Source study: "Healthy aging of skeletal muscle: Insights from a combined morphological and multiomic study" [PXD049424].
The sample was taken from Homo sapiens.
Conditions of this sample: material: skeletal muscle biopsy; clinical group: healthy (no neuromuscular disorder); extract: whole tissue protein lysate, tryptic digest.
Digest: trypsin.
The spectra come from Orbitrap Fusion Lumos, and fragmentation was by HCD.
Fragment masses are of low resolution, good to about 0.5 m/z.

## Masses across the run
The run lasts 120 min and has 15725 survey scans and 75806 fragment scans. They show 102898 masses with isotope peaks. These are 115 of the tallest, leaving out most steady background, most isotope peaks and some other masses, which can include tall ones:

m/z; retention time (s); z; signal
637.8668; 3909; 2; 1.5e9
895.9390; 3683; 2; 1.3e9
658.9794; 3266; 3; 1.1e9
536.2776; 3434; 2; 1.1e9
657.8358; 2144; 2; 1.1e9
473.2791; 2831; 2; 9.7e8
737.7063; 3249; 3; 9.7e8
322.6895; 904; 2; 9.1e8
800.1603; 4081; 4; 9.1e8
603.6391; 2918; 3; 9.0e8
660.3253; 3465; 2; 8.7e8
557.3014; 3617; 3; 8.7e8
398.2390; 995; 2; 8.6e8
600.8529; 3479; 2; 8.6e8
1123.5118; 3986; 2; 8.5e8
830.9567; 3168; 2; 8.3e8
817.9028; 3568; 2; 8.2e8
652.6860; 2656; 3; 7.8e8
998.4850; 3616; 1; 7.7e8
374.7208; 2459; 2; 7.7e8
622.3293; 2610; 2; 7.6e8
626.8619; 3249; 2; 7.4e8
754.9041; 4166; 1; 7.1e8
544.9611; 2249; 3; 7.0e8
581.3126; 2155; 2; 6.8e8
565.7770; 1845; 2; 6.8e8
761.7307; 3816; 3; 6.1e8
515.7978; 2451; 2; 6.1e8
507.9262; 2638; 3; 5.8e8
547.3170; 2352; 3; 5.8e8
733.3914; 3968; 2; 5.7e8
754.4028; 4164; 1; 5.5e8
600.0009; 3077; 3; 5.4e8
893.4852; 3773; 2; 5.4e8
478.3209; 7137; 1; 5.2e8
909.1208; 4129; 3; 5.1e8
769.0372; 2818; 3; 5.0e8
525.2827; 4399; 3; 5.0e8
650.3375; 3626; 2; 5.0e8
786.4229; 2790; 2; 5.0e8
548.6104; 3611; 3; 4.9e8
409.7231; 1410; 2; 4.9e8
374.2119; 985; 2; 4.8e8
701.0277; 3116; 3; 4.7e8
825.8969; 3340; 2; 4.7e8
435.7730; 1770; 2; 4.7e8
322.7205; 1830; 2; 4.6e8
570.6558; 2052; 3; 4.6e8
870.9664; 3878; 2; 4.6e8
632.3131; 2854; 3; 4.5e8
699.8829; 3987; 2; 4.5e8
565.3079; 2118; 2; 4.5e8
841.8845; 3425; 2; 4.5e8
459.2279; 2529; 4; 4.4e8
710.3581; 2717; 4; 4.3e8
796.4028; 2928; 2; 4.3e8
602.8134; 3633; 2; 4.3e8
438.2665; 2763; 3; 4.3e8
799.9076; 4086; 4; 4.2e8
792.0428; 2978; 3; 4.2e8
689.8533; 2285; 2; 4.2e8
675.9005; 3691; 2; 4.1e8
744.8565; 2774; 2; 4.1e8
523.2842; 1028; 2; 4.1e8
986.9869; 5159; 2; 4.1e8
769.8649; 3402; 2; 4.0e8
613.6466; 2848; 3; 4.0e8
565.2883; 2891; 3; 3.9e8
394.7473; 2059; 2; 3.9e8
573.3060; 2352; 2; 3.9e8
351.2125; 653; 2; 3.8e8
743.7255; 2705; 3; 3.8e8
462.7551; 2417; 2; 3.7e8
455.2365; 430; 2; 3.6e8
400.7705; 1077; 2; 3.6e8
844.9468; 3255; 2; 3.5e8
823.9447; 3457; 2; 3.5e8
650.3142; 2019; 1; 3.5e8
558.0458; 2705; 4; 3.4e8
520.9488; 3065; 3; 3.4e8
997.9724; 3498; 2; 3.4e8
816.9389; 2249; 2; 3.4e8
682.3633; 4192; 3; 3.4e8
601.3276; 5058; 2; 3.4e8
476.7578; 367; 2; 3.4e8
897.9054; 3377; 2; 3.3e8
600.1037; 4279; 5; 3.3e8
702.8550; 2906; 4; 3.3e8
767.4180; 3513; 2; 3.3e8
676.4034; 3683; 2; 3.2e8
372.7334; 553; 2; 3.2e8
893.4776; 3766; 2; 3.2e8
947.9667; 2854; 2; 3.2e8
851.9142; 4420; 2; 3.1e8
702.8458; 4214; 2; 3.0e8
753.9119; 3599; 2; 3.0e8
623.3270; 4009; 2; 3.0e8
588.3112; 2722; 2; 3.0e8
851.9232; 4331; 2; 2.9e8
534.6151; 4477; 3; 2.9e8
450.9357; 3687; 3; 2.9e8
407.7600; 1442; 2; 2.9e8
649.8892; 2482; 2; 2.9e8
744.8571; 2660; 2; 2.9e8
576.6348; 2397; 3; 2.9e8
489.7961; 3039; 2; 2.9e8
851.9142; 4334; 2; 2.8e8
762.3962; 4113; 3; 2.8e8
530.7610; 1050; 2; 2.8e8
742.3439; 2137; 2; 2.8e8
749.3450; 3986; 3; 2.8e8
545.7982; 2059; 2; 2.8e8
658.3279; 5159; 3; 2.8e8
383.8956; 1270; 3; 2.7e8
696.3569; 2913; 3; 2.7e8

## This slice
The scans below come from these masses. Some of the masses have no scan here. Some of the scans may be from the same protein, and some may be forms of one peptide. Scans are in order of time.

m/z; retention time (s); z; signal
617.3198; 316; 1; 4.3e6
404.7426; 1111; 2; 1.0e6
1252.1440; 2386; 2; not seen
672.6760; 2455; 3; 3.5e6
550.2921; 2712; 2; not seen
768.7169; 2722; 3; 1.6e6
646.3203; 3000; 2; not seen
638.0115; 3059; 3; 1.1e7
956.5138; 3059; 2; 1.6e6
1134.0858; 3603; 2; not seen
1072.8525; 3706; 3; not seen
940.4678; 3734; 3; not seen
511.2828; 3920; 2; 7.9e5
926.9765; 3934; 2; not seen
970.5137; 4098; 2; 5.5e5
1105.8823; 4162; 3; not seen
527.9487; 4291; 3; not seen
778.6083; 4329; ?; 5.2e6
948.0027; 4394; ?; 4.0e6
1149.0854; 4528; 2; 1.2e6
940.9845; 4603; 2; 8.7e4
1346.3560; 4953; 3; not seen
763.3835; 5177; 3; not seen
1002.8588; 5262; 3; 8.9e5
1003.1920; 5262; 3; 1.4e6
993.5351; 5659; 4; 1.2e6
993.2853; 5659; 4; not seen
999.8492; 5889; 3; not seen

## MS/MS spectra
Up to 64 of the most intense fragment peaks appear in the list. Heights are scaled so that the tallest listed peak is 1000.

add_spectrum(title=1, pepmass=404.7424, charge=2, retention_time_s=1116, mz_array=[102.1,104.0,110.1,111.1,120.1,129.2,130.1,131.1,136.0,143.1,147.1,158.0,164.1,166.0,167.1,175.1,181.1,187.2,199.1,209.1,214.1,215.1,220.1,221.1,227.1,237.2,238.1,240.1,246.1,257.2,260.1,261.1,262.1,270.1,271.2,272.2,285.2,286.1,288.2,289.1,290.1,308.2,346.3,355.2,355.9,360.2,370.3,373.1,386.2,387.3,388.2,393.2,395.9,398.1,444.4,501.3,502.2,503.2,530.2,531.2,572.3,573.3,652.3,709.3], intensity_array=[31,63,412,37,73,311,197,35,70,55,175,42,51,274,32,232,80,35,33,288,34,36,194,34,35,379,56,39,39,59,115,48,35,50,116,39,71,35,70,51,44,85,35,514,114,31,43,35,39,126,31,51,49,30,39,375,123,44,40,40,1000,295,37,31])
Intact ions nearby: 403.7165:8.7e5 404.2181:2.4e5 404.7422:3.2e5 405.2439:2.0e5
Potential peptides:
#1 VHAGGVIR 99%
Source protein: Titin (TTN, Q8WZ42)
Annotated peaks: 572.3 [y6] | 355.2 [y7²⁺] | 110.1 [Imm-H] | 237.2 [b2] | 501.3 [y5] | 573.3 [y6+i] | 209.1 [a2] | 175.1 [y1] | 220.1 [b2-NH3] | 387.3 [y3] | 502.2 [y5+i] | 271.2 [y2-NH3] | 308.2 [b3] | 288.2 [y2] | 270.1 [y2-H2O] | 158.0 [y1-NH3] | 444.4 [y4] | 709.3 [y7] | 388.2 [y3+i]

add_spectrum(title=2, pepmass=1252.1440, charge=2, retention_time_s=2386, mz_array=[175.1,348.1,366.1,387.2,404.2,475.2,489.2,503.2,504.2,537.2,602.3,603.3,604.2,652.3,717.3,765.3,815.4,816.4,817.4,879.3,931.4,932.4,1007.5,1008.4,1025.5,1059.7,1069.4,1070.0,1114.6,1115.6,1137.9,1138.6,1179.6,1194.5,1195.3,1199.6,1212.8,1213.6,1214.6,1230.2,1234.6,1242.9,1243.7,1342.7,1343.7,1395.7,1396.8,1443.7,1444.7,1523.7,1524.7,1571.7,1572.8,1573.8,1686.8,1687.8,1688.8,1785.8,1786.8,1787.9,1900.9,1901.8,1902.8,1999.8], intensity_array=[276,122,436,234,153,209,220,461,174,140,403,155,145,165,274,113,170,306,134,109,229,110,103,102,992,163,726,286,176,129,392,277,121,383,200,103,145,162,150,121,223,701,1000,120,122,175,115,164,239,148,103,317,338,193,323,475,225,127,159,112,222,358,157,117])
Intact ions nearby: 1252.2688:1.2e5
Potential peptides:
#1 DLHHVDVDKTEVSLVWNKPDR isolated at M+1 99%
Source protein: Titin (TTN, Q8WZ42)
Annotated peaks: 1069.4 [y18²⁺] | 1242.9 [parent-H2O²⁺] | 1687.8 [b15] | 503.2 [b4] | 366.1 [b3] | 602.3 [b5] | 1137.9 [y19²⁺] | 1194.5 [y20²⁺] | 1572.8 [y13+i] | 1686.8 [y14] | 1571.7 [y13] | 816.4 [b7] | 175.1 [y1] | 717.3 [b6] | 387.2 [y3] | 931.4 [b8] | 1688.8 [b15+i] | 1900.9 [y16] | 475.2 [a4] | 1114.6 [y9] | 504.2 [b4+i] | 815.4 [y6] | 1443.7 [y12] | 1213.6 [y10] | 1786.8 [y15+i] | 603.3 [b5+i] | 1214.6 [y10+i] | 817.4 [b7+i] | 1115.6 [y9+i] | 1785.8 [y15] | 1343.7 [y11+i] | 348.1 [b3-H2O] | 1342.7 [y11] | 932.4 [b8+i]

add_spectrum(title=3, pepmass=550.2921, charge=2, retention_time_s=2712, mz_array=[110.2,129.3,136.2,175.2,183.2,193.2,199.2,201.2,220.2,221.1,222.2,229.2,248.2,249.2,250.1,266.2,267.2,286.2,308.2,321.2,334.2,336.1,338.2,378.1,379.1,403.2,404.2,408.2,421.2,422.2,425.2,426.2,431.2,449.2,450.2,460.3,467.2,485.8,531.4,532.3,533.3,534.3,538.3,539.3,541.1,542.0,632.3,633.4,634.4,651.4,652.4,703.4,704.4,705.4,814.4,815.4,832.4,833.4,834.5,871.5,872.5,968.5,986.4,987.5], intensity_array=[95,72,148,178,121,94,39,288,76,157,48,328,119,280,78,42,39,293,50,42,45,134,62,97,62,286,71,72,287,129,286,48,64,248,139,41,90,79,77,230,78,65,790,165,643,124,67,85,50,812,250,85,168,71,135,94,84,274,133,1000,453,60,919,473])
Potential peptides:
#1 (fo)-VTGYIVEYK 80%
Source protein: Titin (TTN, Q8WZ42), if the peptide is right
Annotated peaks: 871.5 [y7] | 651.4 [y5] | 538.3 [y4] | 541.1 [parent-H2O²⁺] | 872.5 [y7+i] | 229.2 [b2] | 286.2 [b3] | 201.2 [a2] | 421.2 [y3-H2O or a4] | 652.4 [y5+i] | 449.2 [b4] | 539.3 [y4+i] | 136.2 [Imm-Y] | 814.4 [y6] | 633.4 [y5-H2O or a6] | 129.3 [y1-H2O] | 431.2 [b4-H2O]

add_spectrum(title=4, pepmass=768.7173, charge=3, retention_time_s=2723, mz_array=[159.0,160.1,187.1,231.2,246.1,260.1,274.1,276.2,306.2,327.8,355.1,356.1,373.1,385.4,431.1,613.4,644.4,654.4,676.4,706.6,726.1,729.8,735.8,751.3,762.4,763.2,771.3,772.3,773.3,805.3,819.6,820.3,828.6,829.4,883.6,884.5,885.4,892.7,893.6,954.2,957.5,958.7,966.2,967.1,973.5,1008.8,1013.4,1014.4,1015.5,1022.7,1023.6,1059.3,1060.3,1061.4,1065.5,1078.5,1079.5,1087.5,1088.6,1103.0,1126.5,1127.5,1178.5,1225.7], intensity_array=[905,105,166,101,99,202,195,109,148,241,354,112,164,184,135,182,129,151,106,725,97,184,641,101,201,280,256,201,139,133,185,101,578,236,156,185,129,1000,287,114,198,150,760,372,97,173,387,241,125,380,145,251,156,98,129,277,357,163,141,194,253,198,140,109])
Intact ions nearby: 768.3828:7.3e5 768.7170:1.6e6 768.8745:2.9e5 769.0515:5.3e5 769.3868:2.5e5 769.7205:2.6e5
Potential peptides:
#1 VSWFKDEADVLEDDRTHIK isolated at M+1 99%
Source protein: Titin (TTN, Q8WZ42)
Annotated peaks: 892.7 [y15²⁺] | 159.0 [Imm-W] | 966.2 [y16²⁺] | 706.6 [y12²⁺ or y17³⁺] | 735.8 [y18³⁺] | 828.6 [y14²⁺] | 1013.4 [y8] | 1022.7 [b17²⁺] | 355.1 [b3-H2O] | 1078.5 [b9] | 1126.5 [y9] | 1014.4 [y8+i] | 327.8 [y5²⁺] | 260.1 [y2] | 1127.5 [y9+i] | 1103.0 [y18²⁺] | 884.5 [y7] | 385.4 [y6²⁺] | 613.4 [y10²⁺] | 187.1 [b2] | 373.1 [b3] | 654.4 [y5] | 885.4 [y7+i] | 954.2 [b16²⁺] | 356.1 [b3-H2O+i] | 1225.7 [y10]

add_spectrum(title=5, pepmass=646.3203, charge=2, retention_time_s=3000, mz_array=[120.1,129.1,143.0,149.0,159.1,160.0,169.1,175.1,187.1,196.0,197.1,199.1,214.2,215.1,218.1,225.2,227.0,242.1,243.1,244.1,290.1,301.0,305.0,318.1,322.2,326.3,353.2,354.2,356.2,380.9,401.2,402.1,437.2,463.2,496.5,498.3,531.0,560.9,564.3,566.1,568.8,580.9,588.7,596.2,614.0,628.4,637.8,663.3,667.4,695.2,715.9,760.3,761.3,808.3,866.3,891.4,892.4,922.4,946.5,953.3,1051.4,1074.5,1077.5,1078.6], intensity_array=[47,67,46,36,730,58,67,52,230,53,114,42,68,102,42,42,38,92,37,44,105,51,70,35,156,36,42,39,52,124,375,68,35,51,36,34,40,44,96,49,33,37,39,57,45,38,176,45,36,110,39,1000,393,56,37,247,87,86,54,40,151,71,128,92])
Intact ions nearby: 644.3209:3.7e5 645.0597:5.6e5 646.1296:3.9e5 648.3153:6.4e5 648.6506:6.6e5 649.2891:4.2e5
Potential peptides:
#1 DVWMPVTSASAK 99%
Source protein: Titin (TTN, Q8WZ42)
Annotated peaks: 760.3 [y8] | 159.1 [Imm-W] | 761.3 [y8+i] | 401.2 [b3] | 891.4 [y9] | 187.1 [a2] | 1077.5 [y10] | 380.9 [y8²⁺] | 197.1 [b2-H2O] | 215.1 [b2] | 564.3 [y6] | 1078.6 [y10+i] | 892.4 [y9+i] | 1074.5 [b10] | 305.0 [y3] | 402.1 [b3+i] | 129.1 [y1-H2O] | 463.2 [y5] | 663.3 [y7] | 218.1 [y2]

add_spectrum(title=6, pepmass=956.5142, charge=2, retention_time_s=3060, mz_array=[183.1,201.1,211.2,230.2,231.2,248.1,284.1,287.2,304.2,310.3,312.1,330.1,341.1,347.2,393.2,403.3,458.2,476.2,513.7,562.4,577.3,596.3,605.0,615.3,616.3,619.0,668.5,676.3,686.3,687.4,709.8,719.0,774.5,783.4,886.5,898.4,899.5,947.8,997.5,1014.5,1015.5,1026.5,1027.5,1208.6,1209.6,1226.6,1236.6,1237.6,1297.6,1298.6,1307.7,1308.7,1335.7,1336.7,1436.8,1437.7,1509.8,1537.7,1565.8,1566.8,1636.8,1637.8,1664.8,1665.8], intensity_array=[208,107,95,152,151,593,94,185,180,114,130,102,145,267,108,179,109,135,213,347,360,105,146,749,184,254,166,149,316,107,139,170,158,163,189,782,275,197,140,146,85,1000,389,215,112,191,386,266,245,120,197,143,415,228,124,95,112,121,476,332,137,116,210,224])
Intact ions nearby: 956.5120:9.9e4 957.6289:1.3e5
Potential peptides:
#1 FRVPDAPDQPIVTEVTK 99%
Source protein: Titin (TTN, Q8WZ42)
Annotated peaks: 1026.5 [b9] | 898.4 [b8] | 615.3 [b5] | 248.1 [y2] | 1565.8 [b14] | 1335.7 [b12] | 1027.5 [b9+i] | 1236.6 [b11] | 577.3 [y5] | 562.4 [b10²⁺] | 1566.8 [b14+i] | 686.3 [b6] | 899.5 [b8+i] | 347.2 [y3] | 1237.6 [b11+i] | 619.0 [b11²⁺] | 1297.6 [y12] | 1336.7 [b12+i] | 1665.8 [b15+i] | 1208.6 [y11-H2O or a11] | 513.7 [b9²⁺] | 1664.8 [b15] | 947.8 [parent-H2O²⁺] | 1307.7 [a12] | 1226.6 [y11] | 886.5 [y8] | 287.2 [b2-NH3] | 616.3 [b5+i] | 304.2 [b2] | 403.3 [b3] | 719.0 [b13²⁺] | 783.4 [b7] | 676.3 [y6] | 1014.5 [y9] | 997.5 [y9-NH3] | 1636.8 [a15] | 476.2 [y4] | 1436.8 [b13] | 1537.7 [a14] | 1298.6 [y12+i] | 1509.8 [y14] | 458.2 [y4-H2O] | 687.4 [b6+i] | 330.1 [y3-NH3] | 1437.7 [b13+i] | 1015.5 [y9+i]

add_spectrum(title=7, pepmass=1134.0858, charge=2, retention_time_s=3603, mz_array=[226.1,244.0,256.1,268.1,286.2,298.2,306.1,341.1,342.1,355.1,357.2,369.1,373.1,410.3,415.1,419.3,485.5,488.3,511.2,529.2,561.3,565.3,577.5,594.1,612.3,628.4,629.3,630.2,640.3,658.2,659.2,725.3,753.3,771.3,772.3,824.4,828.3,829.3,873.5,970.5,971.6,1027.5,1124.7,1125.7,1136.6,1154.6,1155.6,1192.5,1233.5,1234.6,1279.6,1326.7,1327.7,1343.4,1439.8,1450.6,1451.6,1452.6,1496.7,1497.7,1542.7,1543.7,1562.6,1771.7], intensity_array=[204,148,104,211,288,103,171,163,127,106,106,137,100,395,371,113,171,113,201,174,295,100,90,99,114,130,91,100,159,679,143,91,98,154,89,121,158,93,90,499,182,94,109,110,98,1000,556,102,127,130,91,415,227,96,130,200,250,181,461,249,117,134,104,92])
Potential peptides:
#1 (fo)-VSAENEIGIGDPSPPSKPVFAK 85%
Source protein: Titin (TTN, Q8WZ42)
Annotated peaks: 1154.6 [y11] | 658.2 [b6] | 1155.6 [y11+i] | 970.5 [y9] | 1496.7 [y15] | 1326.7 [y13] | 415.1 [b4] | 561.3 [y5] | 286.2 [b3] | 1497.7 [y15+i] | 1327.7 [y13+i] | 268.1 [b3-H2O] | 511.2 [b5-H2O] | 971.6 [y9+i] | 529.2 [b5] | 640.3 [b6-H2O] | 828.3 [b8] | 771.3 [b7] | 659.2 [b6+i] | 1439.8 [y14] | 1192.5 [b12-H2O] | 630.2 [a6] | 1136.6 [y11-H2O] | 753.3 [b7-H2O] | 1027.5 [y20²⁺] | 829.3 [b8+i] | 1279.6 [b13-H2O] | 873.5 [y8] | 772.3 [b7+i]

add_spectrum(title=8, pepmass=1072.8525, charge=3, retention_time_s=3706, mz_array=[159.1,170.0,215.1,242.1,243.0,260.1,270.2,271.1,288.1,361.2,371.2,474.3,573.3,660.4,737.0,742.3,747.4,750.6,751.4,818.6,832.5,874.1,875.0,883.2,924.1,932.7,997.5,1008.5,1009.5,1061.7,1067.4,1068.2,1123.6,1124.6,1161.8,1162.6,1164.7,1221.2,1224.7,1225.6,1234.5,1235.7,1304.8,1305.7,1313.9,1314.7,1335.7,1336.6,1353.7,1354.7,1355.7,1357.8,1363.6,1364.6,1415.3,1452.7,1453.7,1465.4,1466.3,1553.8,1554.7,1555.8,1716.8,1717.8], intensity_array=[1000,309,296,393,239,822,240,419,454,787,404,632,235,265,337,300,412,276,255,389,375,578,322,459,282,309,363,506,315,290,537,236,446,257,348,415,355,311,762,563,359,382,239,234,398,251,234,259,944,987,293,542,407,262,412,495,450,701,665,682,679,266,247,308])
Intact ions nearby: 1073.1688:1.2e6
Potential peptides:
#1 WTTDGSEIKTDEHYTVETDNFSSVLTIK 90%
Source protein: Titin (TTN, Q8WZ42)
Annotated peaks: 159.1 [Imm-W] | 1354.7 [y12+i] | 1353.7 [y12] | 260.1 [y2] | 361.2 [y3] | 1224.7 [y11] | 1465.4 [y26²⁺] | 1553.8 [y14] | 1554.7 [y14+i] | 474.3 [y4] | 1225.6 [y11+i] | 1008.5 [y9] | 1452.7 [y13] | 883.2 [b15²⁺] | 288.1 [b2] | 1453.7 [y13+i] | 1123.6 [y10] | 747.4 [y7] | 1363.6 [b12] | 242.1 [y2-H2O] | 1235.7 [b21²⁺] | 832.5 [b14²⁺] | 1234.5 [b11] | 1161.8 [b20²⁺] | 737.0 [b19³⁺] | 1009.5 [y9+i] | 932.7 [b16²⁺] | 1717.8 [y15+i] | 750.6 [b13²⁺] | 660.4 [y6] | 1364.6 [b12+i] | 1336.6 [y12-NH3] | 1124.6 [y10+i] | 1716.8 [y15] | 270.2 [b2-H2O] | 573.3 [y5] | 1335.7 [y12-H2O]

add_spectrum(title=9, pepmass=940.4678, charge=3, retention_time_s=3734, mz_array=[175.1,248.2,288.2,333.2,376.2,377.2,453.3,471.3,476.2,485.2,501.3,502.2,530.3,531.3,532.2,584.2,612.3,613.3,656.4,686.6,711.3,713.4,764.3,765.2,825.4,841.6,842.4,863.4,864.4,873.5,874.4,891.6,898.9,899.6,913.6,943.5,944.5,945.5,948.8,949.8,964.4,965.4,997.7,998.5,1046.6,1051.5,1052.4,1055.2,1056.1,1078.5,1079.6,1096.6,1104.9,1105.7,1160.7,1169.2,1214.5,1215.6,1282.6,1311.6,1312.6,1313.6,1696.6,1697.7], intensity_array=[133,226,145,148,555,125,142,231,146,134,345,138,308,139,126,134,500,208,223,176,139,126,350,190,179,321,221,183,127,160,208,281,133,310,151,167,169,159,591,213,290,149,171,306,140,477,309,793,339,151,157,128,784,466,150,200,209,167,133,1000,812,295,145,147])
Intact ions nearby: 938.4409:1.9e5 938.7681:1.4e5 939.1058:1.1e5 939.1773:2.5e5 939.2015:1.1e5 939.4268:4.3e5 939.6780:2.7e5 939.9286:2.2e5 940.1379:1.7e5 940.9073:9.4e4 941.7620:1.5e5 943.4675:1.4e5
Potential peptides:
#1 KGFC(triox)QVNVVDRPGPPVGPVSFDEVTK 75%
Source protein: Titin (TTN, Q8WZ42), if the peptide is right
Annotated peaks: 1055.2 [y20²⁺] | 1104.9 [y21²⁺] | 948.8 [y18²⁺ or b18²⁺] | 612.3 [b5] | 764.3 [b14-H2O²⁺] | 841.6 [y16²⁺] | 248.2 [y2] | 613.3 [b5+i] | 825.4 [y7 or b7] | 686.6 [y13²⁺] | 1078.5 [y10] | 333.2 [b3] | 476.2 [y4] | 711.3 [b6] | 584.2 [a5] | 898.9 [y17²⁺]

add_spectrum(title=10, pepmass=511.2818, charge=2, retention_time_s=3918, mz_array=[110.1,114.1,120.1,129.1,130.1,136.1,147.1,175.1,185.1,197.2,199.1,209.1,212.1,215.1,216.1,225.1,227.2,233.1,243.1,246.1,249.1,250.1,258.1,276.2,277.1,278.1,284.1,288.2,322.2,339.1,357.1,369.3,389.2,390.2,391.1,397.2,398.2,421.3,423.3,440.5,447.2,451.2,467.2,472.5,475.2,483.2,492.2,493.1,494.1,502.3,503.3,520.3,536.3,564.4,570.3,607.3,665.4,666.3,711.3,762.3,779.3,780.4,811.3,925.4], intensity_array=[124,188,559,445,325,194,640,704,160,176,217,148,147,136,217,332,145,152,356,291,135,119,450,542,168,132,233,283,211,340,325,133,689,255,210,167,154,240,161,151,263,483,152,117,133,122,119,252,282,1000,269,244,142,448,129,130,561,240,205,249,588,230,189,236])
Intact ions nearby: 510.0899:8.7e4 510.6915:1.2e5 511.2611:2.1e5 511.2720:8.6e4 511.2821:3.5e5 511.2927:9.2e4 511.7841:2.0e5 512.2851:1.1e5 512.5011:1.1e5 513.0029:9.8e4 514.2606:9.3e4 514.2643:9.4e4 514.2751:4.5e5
Potential peptides:
#1 (fo)-ITNYIIEK 80%
#2 IT(fo)NYIIEK 5%
#3 IT(fo)NYILEK 5%
Source protein: Titin (TTN, Q8WZ42) (or a close relative)
Annotated peaks for the leading candidate: 389.2 [y3] | 147.1 [y1] | 779.3 [y6] | 665.4 [y5] | 276.2 [y2] | 129.1 [y1-H2O] | 243.1 [b2] | 225.1 [b2-H2O] | 357.1 [b3] | 390.2 [y3+i] | 520.3 [b4] | 666.3 [y5+i] | 780.4 [y6+i] | 136.1 [Imm-Y] | 114.1 [a1] | 215.1 [a2] | 492.2 [a4]

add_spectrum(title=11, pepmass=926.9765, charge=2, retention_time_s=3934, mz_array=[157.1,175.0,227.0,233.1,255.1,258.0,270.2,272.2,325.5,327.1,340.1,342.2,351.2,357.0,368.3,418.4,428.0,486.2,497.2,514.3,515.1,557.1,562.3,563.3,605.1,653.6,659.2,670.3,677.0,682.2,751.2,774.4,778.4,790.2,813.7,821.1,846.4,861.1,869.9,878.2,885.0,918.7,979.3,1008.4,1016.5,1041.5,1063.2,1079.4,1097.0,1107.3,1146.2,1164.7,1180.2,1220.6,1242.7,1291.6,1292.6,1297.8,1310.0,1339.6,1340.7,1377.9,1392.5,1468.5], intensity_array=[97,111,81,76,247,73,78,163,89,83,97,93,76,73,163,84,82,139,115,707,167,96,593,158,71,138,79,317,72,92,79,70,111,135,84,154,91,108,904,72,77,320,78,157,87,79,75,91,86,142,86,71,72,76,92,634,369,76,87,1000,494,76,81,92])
Potential peptides:
#1 DRLEPPELILDANMAR 90%
Source protein: Titin (TTN, Q8WZ42)
Annotated peaks: 1339.6 [y12] | 869.9 [y15²⁺] | 514.3 [b4] | 1291.6 [b11] | 562.3 [y5] | 1340.7 [y12+i] | 1292.6 [b11+i] | 918.7 [parent-NH3²⁺] | 670.3 [y12²⁺] | 255.1 [b2-NH3] | 515.1 [b4+i] | 272.2 [b2] | 563.3 [y5+i] | 486.2 [a4] | 790.2 [y7] | 497.2 [b4-NH3] | 175.0 [y1] | 157.1 [y1-H2O] | 1468.5 [y13] | 1242.7 [y11] | 1016.5 [y9] | 659.2 [y6-H2O]

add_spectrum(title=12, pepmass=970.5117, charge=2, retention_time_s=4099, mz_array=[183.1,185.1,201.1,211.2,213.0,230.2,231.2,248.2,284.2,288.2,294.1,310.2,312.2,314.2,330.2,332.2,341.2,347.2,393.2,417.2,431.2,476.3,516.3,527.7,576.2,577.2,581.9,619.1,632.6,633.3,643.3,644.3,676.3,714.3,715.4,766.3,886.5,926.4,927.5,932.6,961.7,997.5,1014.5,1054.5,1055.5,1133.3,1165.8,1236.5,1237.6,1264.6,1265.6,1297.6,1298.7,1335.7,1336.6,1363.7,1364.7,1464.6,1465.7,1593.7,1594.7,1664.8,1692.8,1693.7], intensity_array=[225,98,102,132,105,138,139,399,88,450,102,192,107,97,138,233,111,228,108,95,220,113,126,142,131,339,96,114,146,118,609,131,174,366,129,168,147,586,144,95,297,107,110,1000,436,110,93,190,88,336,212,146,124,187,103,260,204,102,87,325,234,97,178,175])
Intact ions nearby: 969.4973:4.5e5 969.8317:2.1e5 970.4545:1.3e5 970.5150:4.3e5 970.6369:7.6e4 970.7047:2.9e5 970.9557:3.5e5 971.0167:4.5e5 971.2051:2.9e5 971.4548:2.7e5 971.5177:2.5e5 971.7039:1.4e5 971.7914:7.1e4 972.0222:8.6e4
Against scan 6, this peptide measures about 28.00 Da heavier. Recurring here: that scan's y2, y3, y4, y5, y6, y8, y9 and y12. Shifted by that mass: that scan's b2 to 332.2, b3 to 431.2, b5 to 643.3, b6 to 714.3, b8 to 926.4.
Potential peptides:
#1 (fo)-FRVPDAPDQPIVTEVTK 80%
Source protein: Titin (TTN, Q8WZ42), if the peptide is right
Annotated peaks: 1054.5 [b9] | 643.3 [b5] | 926.4 [b8] | 1055.5 [b9+i] | 248.2 [y2] | 714.3 [b6] | 577.2 [y5] | 1264.6 [b11] | 1593.7 [b14] | 961.7 [parent-H2O²⁺] | 1363.7 [b12] | 1594.7 [b14+i] | 332.2 [b2] | 347.2 [y3] | 431.2 [b3] | 1265.6 [b11+i] | 1364.7 [b12+i] | 1335.7 [a12] | 1692.8 [b15] | 1693.7 [b15+i] | 676.3 [y6] | 886.5 [y8] | 1297.6 [y12] | 927.5 [b8+i] | 527.7 [b9²⁺] | 231.2 [y2-NH3] | 330.2 [y3-NH3] | 576.2 [b10²⁺] | 644.3 [b5+i] | 715.4 [b6+i] | 1298.7 [y12+i] | 476.3 [y4] | 1014.5 [y9] | 997.5 [y9-NH3] | 1464.6 [b13] | 314.2 [b2-H2O] | 1664.8 [a15] | 1465.7 [b13+i]

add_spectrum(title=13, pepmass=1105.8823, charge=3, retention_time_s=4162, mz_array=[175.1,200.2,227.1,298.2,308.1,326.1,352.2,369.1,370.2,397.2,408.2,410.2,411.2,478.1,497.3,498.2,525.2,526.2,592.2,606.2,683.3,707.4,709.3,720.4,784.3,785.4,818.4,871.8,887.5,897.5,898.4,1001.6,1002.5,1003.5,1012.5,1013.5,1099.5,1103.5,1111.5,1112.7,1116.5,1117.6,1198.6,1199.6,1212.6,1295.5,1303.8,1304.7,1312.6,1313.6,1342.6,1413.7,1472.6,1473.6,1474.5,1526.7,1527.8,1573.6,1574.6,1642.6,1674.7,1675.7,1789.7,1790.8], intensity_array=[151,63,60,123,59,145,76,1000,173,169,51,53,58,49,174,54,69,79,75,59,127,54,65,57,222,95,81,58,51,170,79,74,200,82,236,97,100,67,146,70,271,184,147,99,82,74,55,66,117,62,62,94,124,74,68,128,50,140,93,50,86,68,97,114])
Potential peptides:
#1 DPIAKPSPPVNPEAIDTTC(cam)NSVDLTWQPPR 99%
Source protein: Titin (TTN, Q8WZ42)
Annotated peaks: 369.1 [y3] | 1116.5 [b11] | 1012.5 [y8] | 784.3 [y6] | 1002.5 [b10 or b19²⁺] | 1117.6 [b11+i] | 497.3 [y4 or a5] | 370.2 [y3+i] | 897.5 [y7] | 397.2 [b4] | 175.1 [y1] | 1198.6 [y10] | 1111.5 [y9] | 326.1 [b3] | 1573.6 [y13] | 1526.7 [b15] | 683.3 [y5] | 1472.6 [y12] | 298.2 [a3] | 1312.6 [y11] | 1790.8 [y15+i] | 1099.5 [b11-NH3] | 1199.6 [y10+i] | 1789.7 [y15] | 1013.5 [y8+i] | 785.4 [y6+i] | 1413.7 [b14] | 1574.6 [y13+i] | 1674.7 [y14] | 898.4 [y7+i] | 352.2 [y3-NH3] | 1473.6 [y12+i] | 1112.7 [y9+i] | 525.2 [b5] | 1675.7 [y14+i] | 1103.5 [b21²⁺] | 709.3 [b7] | 1313.6 [y11+i] | 1342.6 [b13] | 308.1 [b3-H2O] | 871.8 [b17²⁺] | 707.4 [b14²⁺] | 1527.8 [b15+i]

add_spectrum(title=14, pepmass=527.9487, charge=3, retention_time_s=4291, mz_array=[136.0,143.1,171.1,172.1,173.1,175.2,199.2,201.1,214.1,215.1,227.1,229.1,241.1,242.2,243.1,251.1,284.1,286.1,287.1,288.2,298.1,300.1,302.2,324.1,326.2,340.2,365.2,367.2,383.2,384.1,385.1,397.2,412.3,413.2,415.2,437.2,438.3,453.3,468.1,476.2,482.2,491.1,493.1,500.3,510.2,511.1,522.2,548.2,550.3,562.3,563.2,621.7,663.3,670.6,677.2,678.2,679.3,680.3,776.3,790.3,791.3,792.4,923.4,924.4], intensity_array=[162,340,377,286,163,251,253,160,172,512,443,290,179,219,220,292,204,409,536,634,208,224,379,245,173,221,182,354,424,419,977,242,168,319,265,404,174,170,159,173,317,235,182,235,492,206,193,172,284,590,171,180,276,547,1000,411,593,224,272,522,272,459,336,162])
Compared with scan 11, this peptide measures about 271.11 Da lighter. Recurring here: that scan's y1, y5, y7 and y12²⁺. Shifted by that mass: scan 11's b4 to 243.1 (b2 here).
Potential peptides:
#1 LEPPELILDANMAR 99%
Source protein: Titin (TTN, Q8WZ42)
Annotated peaks: 677.2 [y6] | 679.3 [b6] | 562.3 [y5] | 670.6 [y12²⁺] | 790.3 [y7] | 215.1 [a2] | 792.4 [b7] | 678.2 [y6+i] | 437.2 [b4] | 229.1 [y2-NH3] | 791.3 [y7+i] | 175.2 [y1] | 397.2 [b7²⁺] | 491.1 [y4] | 680.3 [b6+i] | 340.2 [b3] | 243.1 [b2] | 522.2 [parent-H2O³⁺] | 621.7 [y11²⁺] | 548.2 [b5-H2O] | 563.2 [y5+i] | 453.3 [b8²⁺]

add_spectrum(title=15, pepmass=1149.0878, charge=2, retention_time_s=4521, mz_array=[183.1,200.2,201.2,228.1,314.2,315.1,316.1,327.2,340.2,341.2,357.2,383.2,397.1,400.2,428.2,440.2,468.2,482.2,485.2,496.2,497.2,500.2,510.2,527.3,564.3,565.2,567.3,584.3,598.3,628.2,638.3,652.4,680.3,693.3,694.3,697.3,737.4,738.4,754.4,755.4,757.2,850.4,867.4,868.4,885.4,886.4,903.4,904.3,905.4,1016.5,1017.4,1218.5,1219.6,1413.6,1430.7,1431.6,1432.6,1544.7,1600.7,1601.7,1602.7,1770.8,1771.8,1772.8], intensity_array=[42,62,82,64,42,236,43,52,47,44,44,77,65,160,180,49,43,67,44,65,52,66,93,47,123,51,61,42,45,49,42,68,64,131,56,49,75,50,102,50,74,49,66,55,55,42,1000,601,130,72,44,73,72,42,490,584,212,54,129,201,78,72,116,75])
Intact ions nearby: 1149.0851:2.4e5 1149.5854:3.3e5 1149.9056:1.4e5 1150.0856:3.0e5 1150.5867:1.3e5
Potential peptides:
#1 AENIVGLGLPDTTIPIEC(cam)QEK 99%
Source protein: Titin (TTN, Q8WZ42)
Annotated peaks: 903.4 [y7] | 904.3 [y7+i] | 1430.7 [y12] | 315.1 [b3] | 428.2 [b4] | 400.2 [a4] | 693.3 [y5] | 1600.7 [y14] | 564.3 [y4] | 754.4 [b8] | 510.2 [b5-NH3] | 201.2 [b2] | 737.4 [b8-NH3] | 1218.5 [y10] | 1016.5 [y8] | 1770.8 [y16] | 867.4 [b9] | 680.3 [b7-NH3] | 567.3 [b6-NH3] | 694.3 [y5+i] | 885.4 [y7-H2O] | 565.2 [y4+i] | 755.4 [b8+i] | 850.4 [b9-NH3] | 697.3 [b7] | 527.3 [b5] | 1017.4 [y8+i] | 1413.6 [y12-NH3] | 183.1 [b2-H2O] | 584.3 [b6]

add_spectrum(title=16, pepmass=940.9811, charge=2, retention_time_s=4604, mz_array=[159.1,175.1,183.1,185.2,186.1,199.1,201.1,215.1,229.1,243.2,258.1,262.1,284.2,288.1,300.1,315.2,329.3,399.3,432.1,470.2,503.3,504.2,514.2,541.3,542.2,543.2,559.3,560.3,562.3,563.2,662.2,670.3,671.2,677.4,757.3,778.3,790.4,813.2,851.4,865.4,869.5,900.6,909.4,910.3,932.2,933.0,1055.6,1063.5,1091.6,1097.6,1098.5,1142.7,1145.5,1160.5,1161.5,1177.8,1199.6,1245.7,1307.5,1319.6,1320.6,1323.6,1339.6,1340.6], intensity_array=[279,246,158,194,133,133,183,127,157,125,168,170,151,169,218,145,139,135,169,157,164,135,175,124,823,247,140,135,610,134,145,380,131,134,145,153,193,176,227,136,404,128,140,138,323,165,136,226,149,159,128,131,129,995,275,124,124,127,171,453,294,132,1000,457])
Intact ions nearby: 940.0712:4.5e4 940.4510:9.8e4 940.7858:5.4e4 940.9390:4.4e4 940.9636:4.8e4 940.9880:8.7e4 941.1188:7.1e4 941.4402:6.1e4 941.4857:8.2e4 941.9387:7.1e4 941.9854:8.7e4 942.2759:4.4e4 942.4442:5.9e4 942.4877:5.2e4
Relative to scan 11, the neutral mass is about 28.01 Da heavier. Shared peaks include that scan's y1, y5, y7, y12, y12²⁺ and y15²⁺. Shifted by that mass: scan 11's b2 to 300.1, b4 to 542.2, b11 to 1319.6.
Potential peptides:
#1 (fo)-DRLEPPELILDANMAR 75%
Source protein: Titin (TTN, Q8WZ42), if the peptide is right
Annotated peaks: 1339.6 [y12] | 542.2 [b4] | 562.3 [y5] | 1340.6 [y12+i] | 1319.6 [b11] | 869.5 [y15²⁺] | 670.3 [y12²⁺] | 932.2 [parent-H2O²⁺] | 1320.6 [b11+i] | 543.2 [b4+i] | 175.1 [y1] | 1063.5 [a9] | 300.1 [b2] | 790.4 [y7] | 514.2 [a4] | 1091.6 [b9] | 865.4 [b7] | 563.2 [y5+i] | 677.4 [y6] | 1145.5 [y10]

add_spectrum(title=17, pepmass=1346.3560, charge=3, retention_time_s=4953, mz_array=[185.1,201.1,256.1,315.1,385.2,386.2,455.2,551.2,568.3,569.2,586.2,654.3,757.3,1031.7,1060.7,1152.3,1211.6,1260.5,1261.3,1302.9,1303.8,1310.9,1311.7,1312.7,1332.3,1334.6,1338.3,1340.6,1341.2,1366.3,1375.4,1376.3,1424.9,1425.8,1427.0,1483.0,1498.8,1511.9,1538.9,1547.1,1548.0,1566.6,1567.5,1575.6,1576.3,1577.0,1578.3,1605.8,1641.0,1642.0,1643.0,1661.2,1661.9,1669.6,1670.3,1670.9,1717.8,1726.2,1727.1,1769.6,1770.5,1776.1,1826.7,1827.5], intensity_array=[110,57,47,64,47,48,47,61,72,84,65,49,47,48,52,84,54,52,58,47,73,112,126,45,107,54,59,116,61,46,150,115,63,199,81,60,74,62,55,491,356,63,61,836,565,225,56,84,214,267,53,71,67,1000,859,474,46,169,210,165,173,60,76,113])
Potential peptides:
#1 IAAENSIGMGPFVETSEALVIREPITVPERPEDLEVK isolated at M+1 35%
#2 IAAEN(deam)SIGMGPFVETSEALVIREPITVPERPEDLEVK 15%
Source protein: Titin (TTN, Q8WZ42), if the peptide is right
Annotated peaks for the leading candidate: 1669.6 [y30²⁺] | 1575.6 [y28²⁺] | 1547.1 [y27²⁺] | 1641.0 [y29²⁺] | 1726.2 [y31²⁺] | 1769.6 [y32²⁺] | 1375.4 [y24²⁺] | 1310.9 [y23²⁺ or y11] | 185.1 [b2] | 1152.3 [y20²⁺] | 569.2 [b6-NH3] | 1826.7 [y33²⁺] | 568.3 [b6-H2O] | 586.2 [b6] | 1424.9 [y25²⁺] | 1261.3 [y34³⁺] | 1211.6 [y10] | 1260.5 [y22²⁺] | 1031.7 [y27³⁺] | 256.1 [b3] | 385.2 [b4] | 1366.3 [y24-H2O²⁺]

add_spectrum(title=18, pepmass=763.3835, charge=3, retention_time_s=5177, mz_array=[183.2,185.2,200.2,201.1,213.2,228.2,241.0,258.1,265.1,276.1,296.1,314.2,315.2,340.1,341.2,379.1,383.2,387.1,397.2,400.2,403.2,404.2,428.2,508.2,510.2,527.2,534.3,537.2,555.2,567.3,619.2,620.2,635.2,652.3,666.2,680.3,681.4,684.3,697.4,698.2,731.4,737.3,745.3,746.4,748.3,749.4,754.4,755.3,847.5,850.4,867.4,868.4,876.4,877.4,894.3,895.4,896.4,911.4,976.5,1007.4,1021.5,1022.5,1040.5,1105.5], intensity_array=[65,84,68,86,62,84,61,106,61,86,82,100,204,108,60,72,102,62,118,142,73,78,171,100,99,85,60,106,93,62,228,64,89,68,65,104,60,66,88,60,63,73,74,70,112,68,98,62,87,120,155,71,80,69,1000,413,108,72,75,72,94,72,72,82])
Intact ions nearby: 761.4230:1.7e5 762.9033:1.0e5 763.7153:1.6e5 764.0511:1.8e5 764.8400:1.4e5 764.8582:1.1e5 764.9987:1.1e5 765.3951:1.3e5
Against scan 15, the neutral mass is about 9.03 Da lighter. Recurring here: scan 15's b2, b3, b4, b5, b7, b8 and b9. Moved by the same mass: that scan's y4 to 555.2, y5 to 684.3, y7 to 894.3, y8 to 1007.4.
Potential peptides:
#1 AENIVGLGLPDTTIPIEC(triox)QEK 90%
Source protein: Titin (TTN, Q8WZ42)
Annotated peaks: 894.3 [y7] | 895.4 [y7+i] | 315.2 [b3] | 428.2 [b4] | 867.4 [b9] | 400.2 [a4] | 850.4 [b9-NH3] | 258.1 [y2-H2O] | 537.2 [y4-H2O] | 680.3 [b7-NH3] | 510.2 [b5-NH3] | 754.4 [b8] | 555.2 [y4] | 697.4 [b7] | 276.1 [y2] | 201.1 [b2] | 527.2 [b5] | 876.4 [y7-H2O] | 404.2 [y3] | 1007.4 [y8] | 868.4 [b9+i] | 684.3 [y5] | 666.2 [y5-H2O] | 567.3 [b6-NH3] | 387.1 [y3-NH3] | 755.3 [b8+i] | 681.4 [b7-NH3+i]

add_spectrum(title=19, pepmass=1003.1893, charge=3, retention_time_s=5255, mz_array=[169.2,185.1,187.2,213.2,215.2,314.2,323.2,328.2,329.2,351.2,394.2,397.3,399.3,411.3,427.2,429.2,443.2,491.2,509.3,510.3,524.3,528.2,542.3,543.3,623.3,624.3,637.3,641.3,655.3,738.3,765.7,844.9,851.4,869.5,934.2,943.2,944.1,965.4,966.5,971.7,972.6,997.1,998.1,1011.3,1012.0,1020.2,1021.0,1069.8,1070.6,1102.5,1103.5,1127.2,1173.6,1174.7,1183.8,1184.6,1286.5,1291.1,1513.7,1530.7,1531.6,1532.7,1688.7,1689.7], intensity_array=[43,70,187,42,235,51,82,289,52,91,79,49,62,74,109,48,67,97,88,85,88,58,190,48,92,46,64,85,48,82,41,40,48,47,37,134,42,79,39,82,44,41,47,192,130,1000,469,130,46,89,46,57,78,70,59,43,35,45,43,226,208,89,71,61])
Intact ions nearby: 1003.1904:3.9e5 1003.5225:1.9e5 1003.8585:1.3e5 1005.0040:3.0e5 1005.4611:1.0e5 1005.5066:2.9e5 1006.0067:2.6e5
Potential peptides:
#1 TIIVDVLDVPGPVGTPFLAHNLTNESC(cam)K isolated at M+1 80%
Source protein: Titin (TTN, Q8WZ42), if the peptide is right
Annotated peaks: 1020.2 [y19²⁺] | 328.2 [b3] | 215.2 [b2] | 1530.7 [y13] | 1531.6 [y13+i] | 1011.3 [y19-H2O²⁺] | 542.3 [b5] | 187.2 [a2] | 943.2 [y17²⁺] | 1069.8 [y20²⁺ or b21-H2O²⁺] | 427.2 [b4] | 623.3 [b6-H2O] | 1102.5 [y9] | 524.3 [b5-H2O] | 641.3 [b6] | 738.3 [y6] | 971.7 [y18²⁺] | 394.2 [y3] | 965.4 [y8] | 1173.6 [y10] | 1688.7 [y15] | 637.3 [y5] | 399.3 [a4] | 1689.7 [y15+i] | 1183.8 [y22²⁺] | 1127.2 [y21²⁺] | 543.3 [b5+i] | 869.5 [b8] | 1103.5 [y9+i] | 624.3 [b6-H2O+i] | 1513.7 [y13-NH3] | 844.9 [y15²⁺] | 966.5 [y8+i] | 1286.5 [y11]

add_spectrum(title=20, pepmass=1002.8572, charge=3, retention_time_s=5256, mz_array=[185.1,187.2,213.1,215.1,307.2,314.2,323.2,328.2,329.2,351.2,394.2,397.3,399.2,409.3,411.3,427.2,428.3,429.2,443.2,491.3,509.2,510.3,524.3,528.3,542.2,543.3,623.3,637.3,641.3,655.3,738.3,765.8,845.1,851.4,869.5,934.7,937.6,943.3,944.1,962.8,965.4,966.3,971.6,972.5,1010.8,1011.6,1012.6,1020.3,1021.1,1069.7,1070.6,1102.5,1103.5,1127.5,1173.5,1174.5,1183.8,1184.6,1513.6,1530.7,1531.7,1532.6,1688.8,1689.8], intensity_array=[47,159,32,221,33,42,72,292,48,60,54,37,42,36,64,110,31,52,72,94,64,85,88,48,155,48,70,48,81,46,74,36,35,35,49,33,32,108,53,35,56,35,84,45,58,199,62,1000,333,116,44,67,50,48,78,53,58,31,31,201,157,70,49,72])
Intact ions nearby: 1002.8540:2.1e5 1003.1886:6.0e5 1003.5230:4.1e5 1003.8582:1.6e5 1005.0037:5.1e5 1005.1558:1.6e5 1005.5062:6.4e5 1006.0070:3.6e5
Potential peptides:
#1 TIIVDVLDVPGPVGTPFLAHNLTNESC(cam)K 99%
Source protein: Titin (TTN, Q8WZ42)
Annotated peaks: 1020.3 [y19²⁺] | 328.2 [b3] | 215.1 [b2] | 1530.7 [y13] | 187.2 [a2] | 1531.7 [y13+i] | 542.2 [b5] | 1069.7 [y20²⁺ or b21-H2O²⁺] | 427.2 [b4] | 943.3 [y17²⁺] | 524.3 [b5-H2O] | 971.6 [y18²⁺] | 641.3 [b6] | 1173.5 [y10] | 738.3 [y6] | 623.3 [b6-H2O] | 1102.5 [y9] | 1183.8 [y22²⁺] | 965.4 [y8] | 394.2 [y3] | 1103.5 [y9+i] | 869.5 [b8] | 1688.8 [y15] | 543.3 [b5+i] | 637.3 [y5] | 1127.5 [y21²⁺] | 399.2 [a4] | 409.3 [b4-H2O] | 966.3 [y8+i] | 845.1 [y15²⁺] | 307.2 [y2] | 428.3 [b4+i] | 1513.6 [y13-NH3]

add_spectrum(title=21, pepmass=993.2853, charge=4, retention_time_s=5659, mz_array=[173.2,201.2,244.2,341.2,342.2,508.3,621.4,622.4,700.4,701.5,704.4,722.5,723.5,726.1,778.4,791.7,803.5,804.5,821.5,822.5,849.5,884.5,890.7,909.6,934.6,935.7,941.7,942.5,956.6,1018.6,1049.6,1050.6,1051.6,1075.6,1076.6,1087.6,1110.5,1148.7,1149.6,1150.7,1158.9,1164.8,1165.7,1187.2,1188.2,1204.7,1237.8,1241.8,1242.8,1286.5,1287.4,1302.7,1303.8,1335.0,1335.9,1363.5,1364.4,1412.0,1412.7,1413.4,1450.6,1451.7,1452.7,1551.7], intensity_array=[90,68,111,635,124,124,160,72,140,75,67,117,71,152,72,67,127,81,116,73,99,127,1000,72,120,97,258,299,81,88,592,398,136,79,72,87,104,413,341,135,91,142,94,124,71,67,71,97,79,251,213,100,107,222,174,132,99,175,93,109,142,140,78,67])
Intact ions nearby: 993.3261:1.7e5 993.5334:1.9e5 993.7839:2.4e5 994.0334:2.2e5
Potential peptides:
#1 TVAVHLTVLDVPGPPTGPINILDVTPEHMTISWQPPK 99%
Source protein: Titin (TTN, Q8WZ42)
Annotated peaks: 341.2 [y3] | 1049.6 [b10] | 1148.7 [b11] | 1050.6 [b10+i] | 1149.6 [b11+i] | 941.7 [y26³⁺] | 1286.5 [y23²⁺] | 1335.0 [y24²⁺] | 1412.0 [y26²⁺] | 621.4 [b6] | 726.1 [y12²⁺] | 1450.6 [y12] | 1451.7 [y12+i] | 700.4 [b14²⁺] | 1363.5 [y25²⁺] | 803.5 [b8-H2O] | 1187.2 [y21²⁺] | 508.3 [b5] | 934.6 [b9] | 722.5 [b7] | 821.5 [b8] | 244.2 [y2] | 1110.5 [y19²⁺] | 1302.7 [b13] | 1158.9 [y20²⁺] | 173.2 [a2] | 1087.6 [y9] | 804.5 [b8-H2O+i] | 956.6 [y8] | 822.5 [b8+i] | 622.4 [b6+i] | 723.5 [b7+i] | 1237.8 [y22²⁺] | 201.2 [b2] | 704.4 [b7-H2O] | 1551.7 [y13]

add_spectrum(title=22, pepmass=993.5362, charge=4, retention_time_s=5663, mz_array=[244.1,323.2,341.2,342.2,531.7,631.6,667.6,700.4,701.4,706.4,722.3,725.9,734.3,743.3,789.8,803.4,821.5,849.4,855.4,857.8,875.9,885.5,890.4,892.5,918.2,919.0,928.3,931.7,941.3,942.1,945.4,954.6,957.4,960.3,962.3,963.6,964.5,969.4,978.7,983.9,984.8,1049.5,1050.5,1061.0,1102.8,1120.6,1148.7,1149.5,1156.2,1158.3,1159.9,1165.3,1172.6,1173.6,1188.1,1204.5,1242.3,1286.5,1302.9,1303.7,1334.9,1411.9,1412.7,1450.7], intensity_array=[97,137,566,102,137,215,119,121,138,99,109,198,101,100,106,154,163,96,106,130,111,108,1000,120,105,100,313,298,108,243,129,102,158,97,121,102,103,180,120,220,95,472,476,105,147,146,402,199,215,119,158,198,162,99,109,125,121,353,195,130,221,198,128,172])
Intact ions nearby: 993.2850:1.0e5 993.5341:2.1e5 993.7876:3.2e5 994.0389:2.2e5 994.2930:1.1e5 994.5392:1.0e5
Potential peptides:
#1 TVAVHLTVLDVPGPPTGPINILDVTPEHMTISWQPPK isolated at M+1 90%
Source protein: Titin (TTN, Q8WZ42)
Annotated peaks: 890.4 [y24³⁺] | 341.2 [y3] | 1050.5 [y29³⁺] | 1049.5 [b10] | 1148.7 [b11] | 1286.5 [y23²⁺] | 1334.9 [y24²⁺] | 1149.5 [b11+i] | 1411.9 [y26²⁺] | 725.9 [y12²⁺] | 1450.7 [y12] | 821.5 [b8] | 803.4 [b8-H2O] | 1120.6 [a11] | 323.2 [y3-H2O] | 700.4 [b14²⁺] | 722.3 [b7] | 855.4 [y7] | 244.1 [y2]

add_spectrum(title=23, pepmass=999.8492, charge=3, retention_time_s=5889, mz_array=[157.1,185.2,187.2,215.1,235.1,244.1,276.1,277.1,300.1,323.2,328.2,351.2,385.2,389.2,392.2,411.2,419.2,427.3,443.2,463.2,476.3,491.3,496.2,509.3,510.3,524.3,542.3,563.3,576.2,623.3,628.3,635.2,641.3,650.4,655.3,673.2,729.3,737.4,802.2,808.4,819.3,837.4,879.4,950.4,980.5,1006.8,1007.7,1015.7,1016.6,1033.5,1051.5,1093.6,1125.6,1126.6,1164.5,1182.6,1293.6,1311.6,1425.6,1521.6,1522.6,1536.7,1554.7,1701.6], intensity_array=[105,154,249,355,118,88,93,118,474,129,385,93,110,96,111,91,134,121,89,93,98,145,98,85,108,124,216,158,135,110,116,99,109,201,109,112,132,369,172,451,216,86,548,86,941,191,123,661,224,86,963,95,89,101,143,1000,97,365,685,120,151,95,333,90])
Potential peptides:
#1 TIIVDVLDVPGPVGTPFLAHNLTNESC(triox)K 40%
Source protein: Titin (TTN, Q8WZ42), if the peptide is right
Annotated peaks: 1015.7 [y19²⁺] | 300.1 [a3] | 328.2 [b3] | 215.1 [b2] | 187.2 [a2] | 542.3 [b5] | 1164.5 [y10] | 729.3 [y6] | 524.3 [b5-H2O] | 427.3 [b4] | 1521.6 [y13] | 628.3 [y5] | 385.2 [y3] | 623.3 [b6-H2O] | 641.3 [b6] | 496.2 [y4-H2O] | 1093.6 [y9]

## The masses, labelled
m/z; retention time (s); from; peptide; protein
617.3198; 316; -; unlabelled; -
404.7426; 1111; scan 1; VHAGGVIR; TTN
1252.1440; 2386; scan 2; DLHHVDVDKTEVSLVWNKPDR isolated at M+1; TTN
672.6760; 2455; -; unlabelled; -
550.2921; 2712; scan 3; (fo)-VTGYIVEYK (uncertain); TTN, if the peptide is right
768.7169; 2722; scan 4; VSWFKDEADVLEDDRTHIK isolated at M+1; TTN
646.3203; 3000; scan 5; DVWMPVTSASAK; TTN
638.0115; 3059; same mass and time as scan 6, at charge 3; FRVPDAPDQPIVTEVTK; TTN
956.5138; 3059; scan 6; FRVPDAPDQPIVTEVTK; TTN
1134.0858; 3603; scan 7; (fo)-VSAENEIGIGDPSPPSKPVFAK; TTN
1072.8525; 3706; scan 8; WTTDGSEIKTDEHYTVETDNFSSVLTIK; TTN
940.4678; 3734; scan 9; KGFC(triox)QVNVVDRPGPPVGPVSFDEVTK (uncertain); TTN, if the peptide is right
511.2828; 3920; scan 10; (fo)-ITNYIIEK (site uncertain); TTN (or a close relative)
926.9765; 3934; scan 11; DRLEPPELILDANMAR; TTN
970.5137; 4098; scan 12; (fo)-FRVPDAPDQPIVTEVTK (uncertain); TTN, if the peptide is right
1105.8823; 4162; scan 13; DPIAKPSPPVNPEAIDTTC(cam)NSVDLTWQPPR; TTN
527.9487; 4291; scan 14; LEPPELILDANMAR; TTN
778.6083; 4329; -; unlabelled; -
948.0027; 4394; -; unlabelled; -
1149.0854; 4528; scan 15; AENIVGLGLPDTTIPIEC(cam)QEK; TTN
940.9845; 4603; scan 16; (fo)-DRLEPPELILDANMAR (uncertain); TTN, if the peptide is right
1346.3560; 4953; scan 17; IAAENSIGMGPFVETSEALVIREPITVPERPEDLEVK isolated at M+1 (only a guess); TTN, if the peptide is right
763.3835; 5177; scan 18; AENIVGLGLPDTTIPIEC(triox)QEK; TTN
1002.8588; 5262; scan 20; TIIVDVLDVPGPVGTPFLAHNLTNESC(cam)K; TTN
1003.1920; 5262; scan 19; TIIVDVLDVPGPVGTPFLAHNLTNESC(cam)K isolated at M+1 (uncertain); TTN, if the peptide is right
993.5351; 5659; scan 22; TVAVHLTVLDVPGPPTGPINILDVTPEHMTISWQPPK isolated at M+1; TTN
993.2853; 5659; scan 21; TVAVHLTVLDVPGPPTGPINILDVTPEHMTISWQPPK; TTN
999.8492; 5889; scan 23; TIIVDVLDVPGPVGTPFLAHNLTNESC(triox)K (only a guess); TTN, if the peptide is right

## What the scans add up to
- Scans 1, 2, 4, 5, 6, 7, 8, 10, 11, 13, 14, 15, 18, 20, 21 and 22: 14 peptides of Titin (TTN, Q8WZ42). These scans cover residues 17463-17470, 17534-17561, 17777-17795, 17871-17878, 17884-17895, 17936-17952, 18013-18064, 18138-18153, 18342-18362, 18411-18431, 18471-18498 and 18520-18556 of its 34350 residues. 1 of the peptides could also come from a close relative. Scans 3, 9, 12, 16, 17, 19 and 23 may belong here too.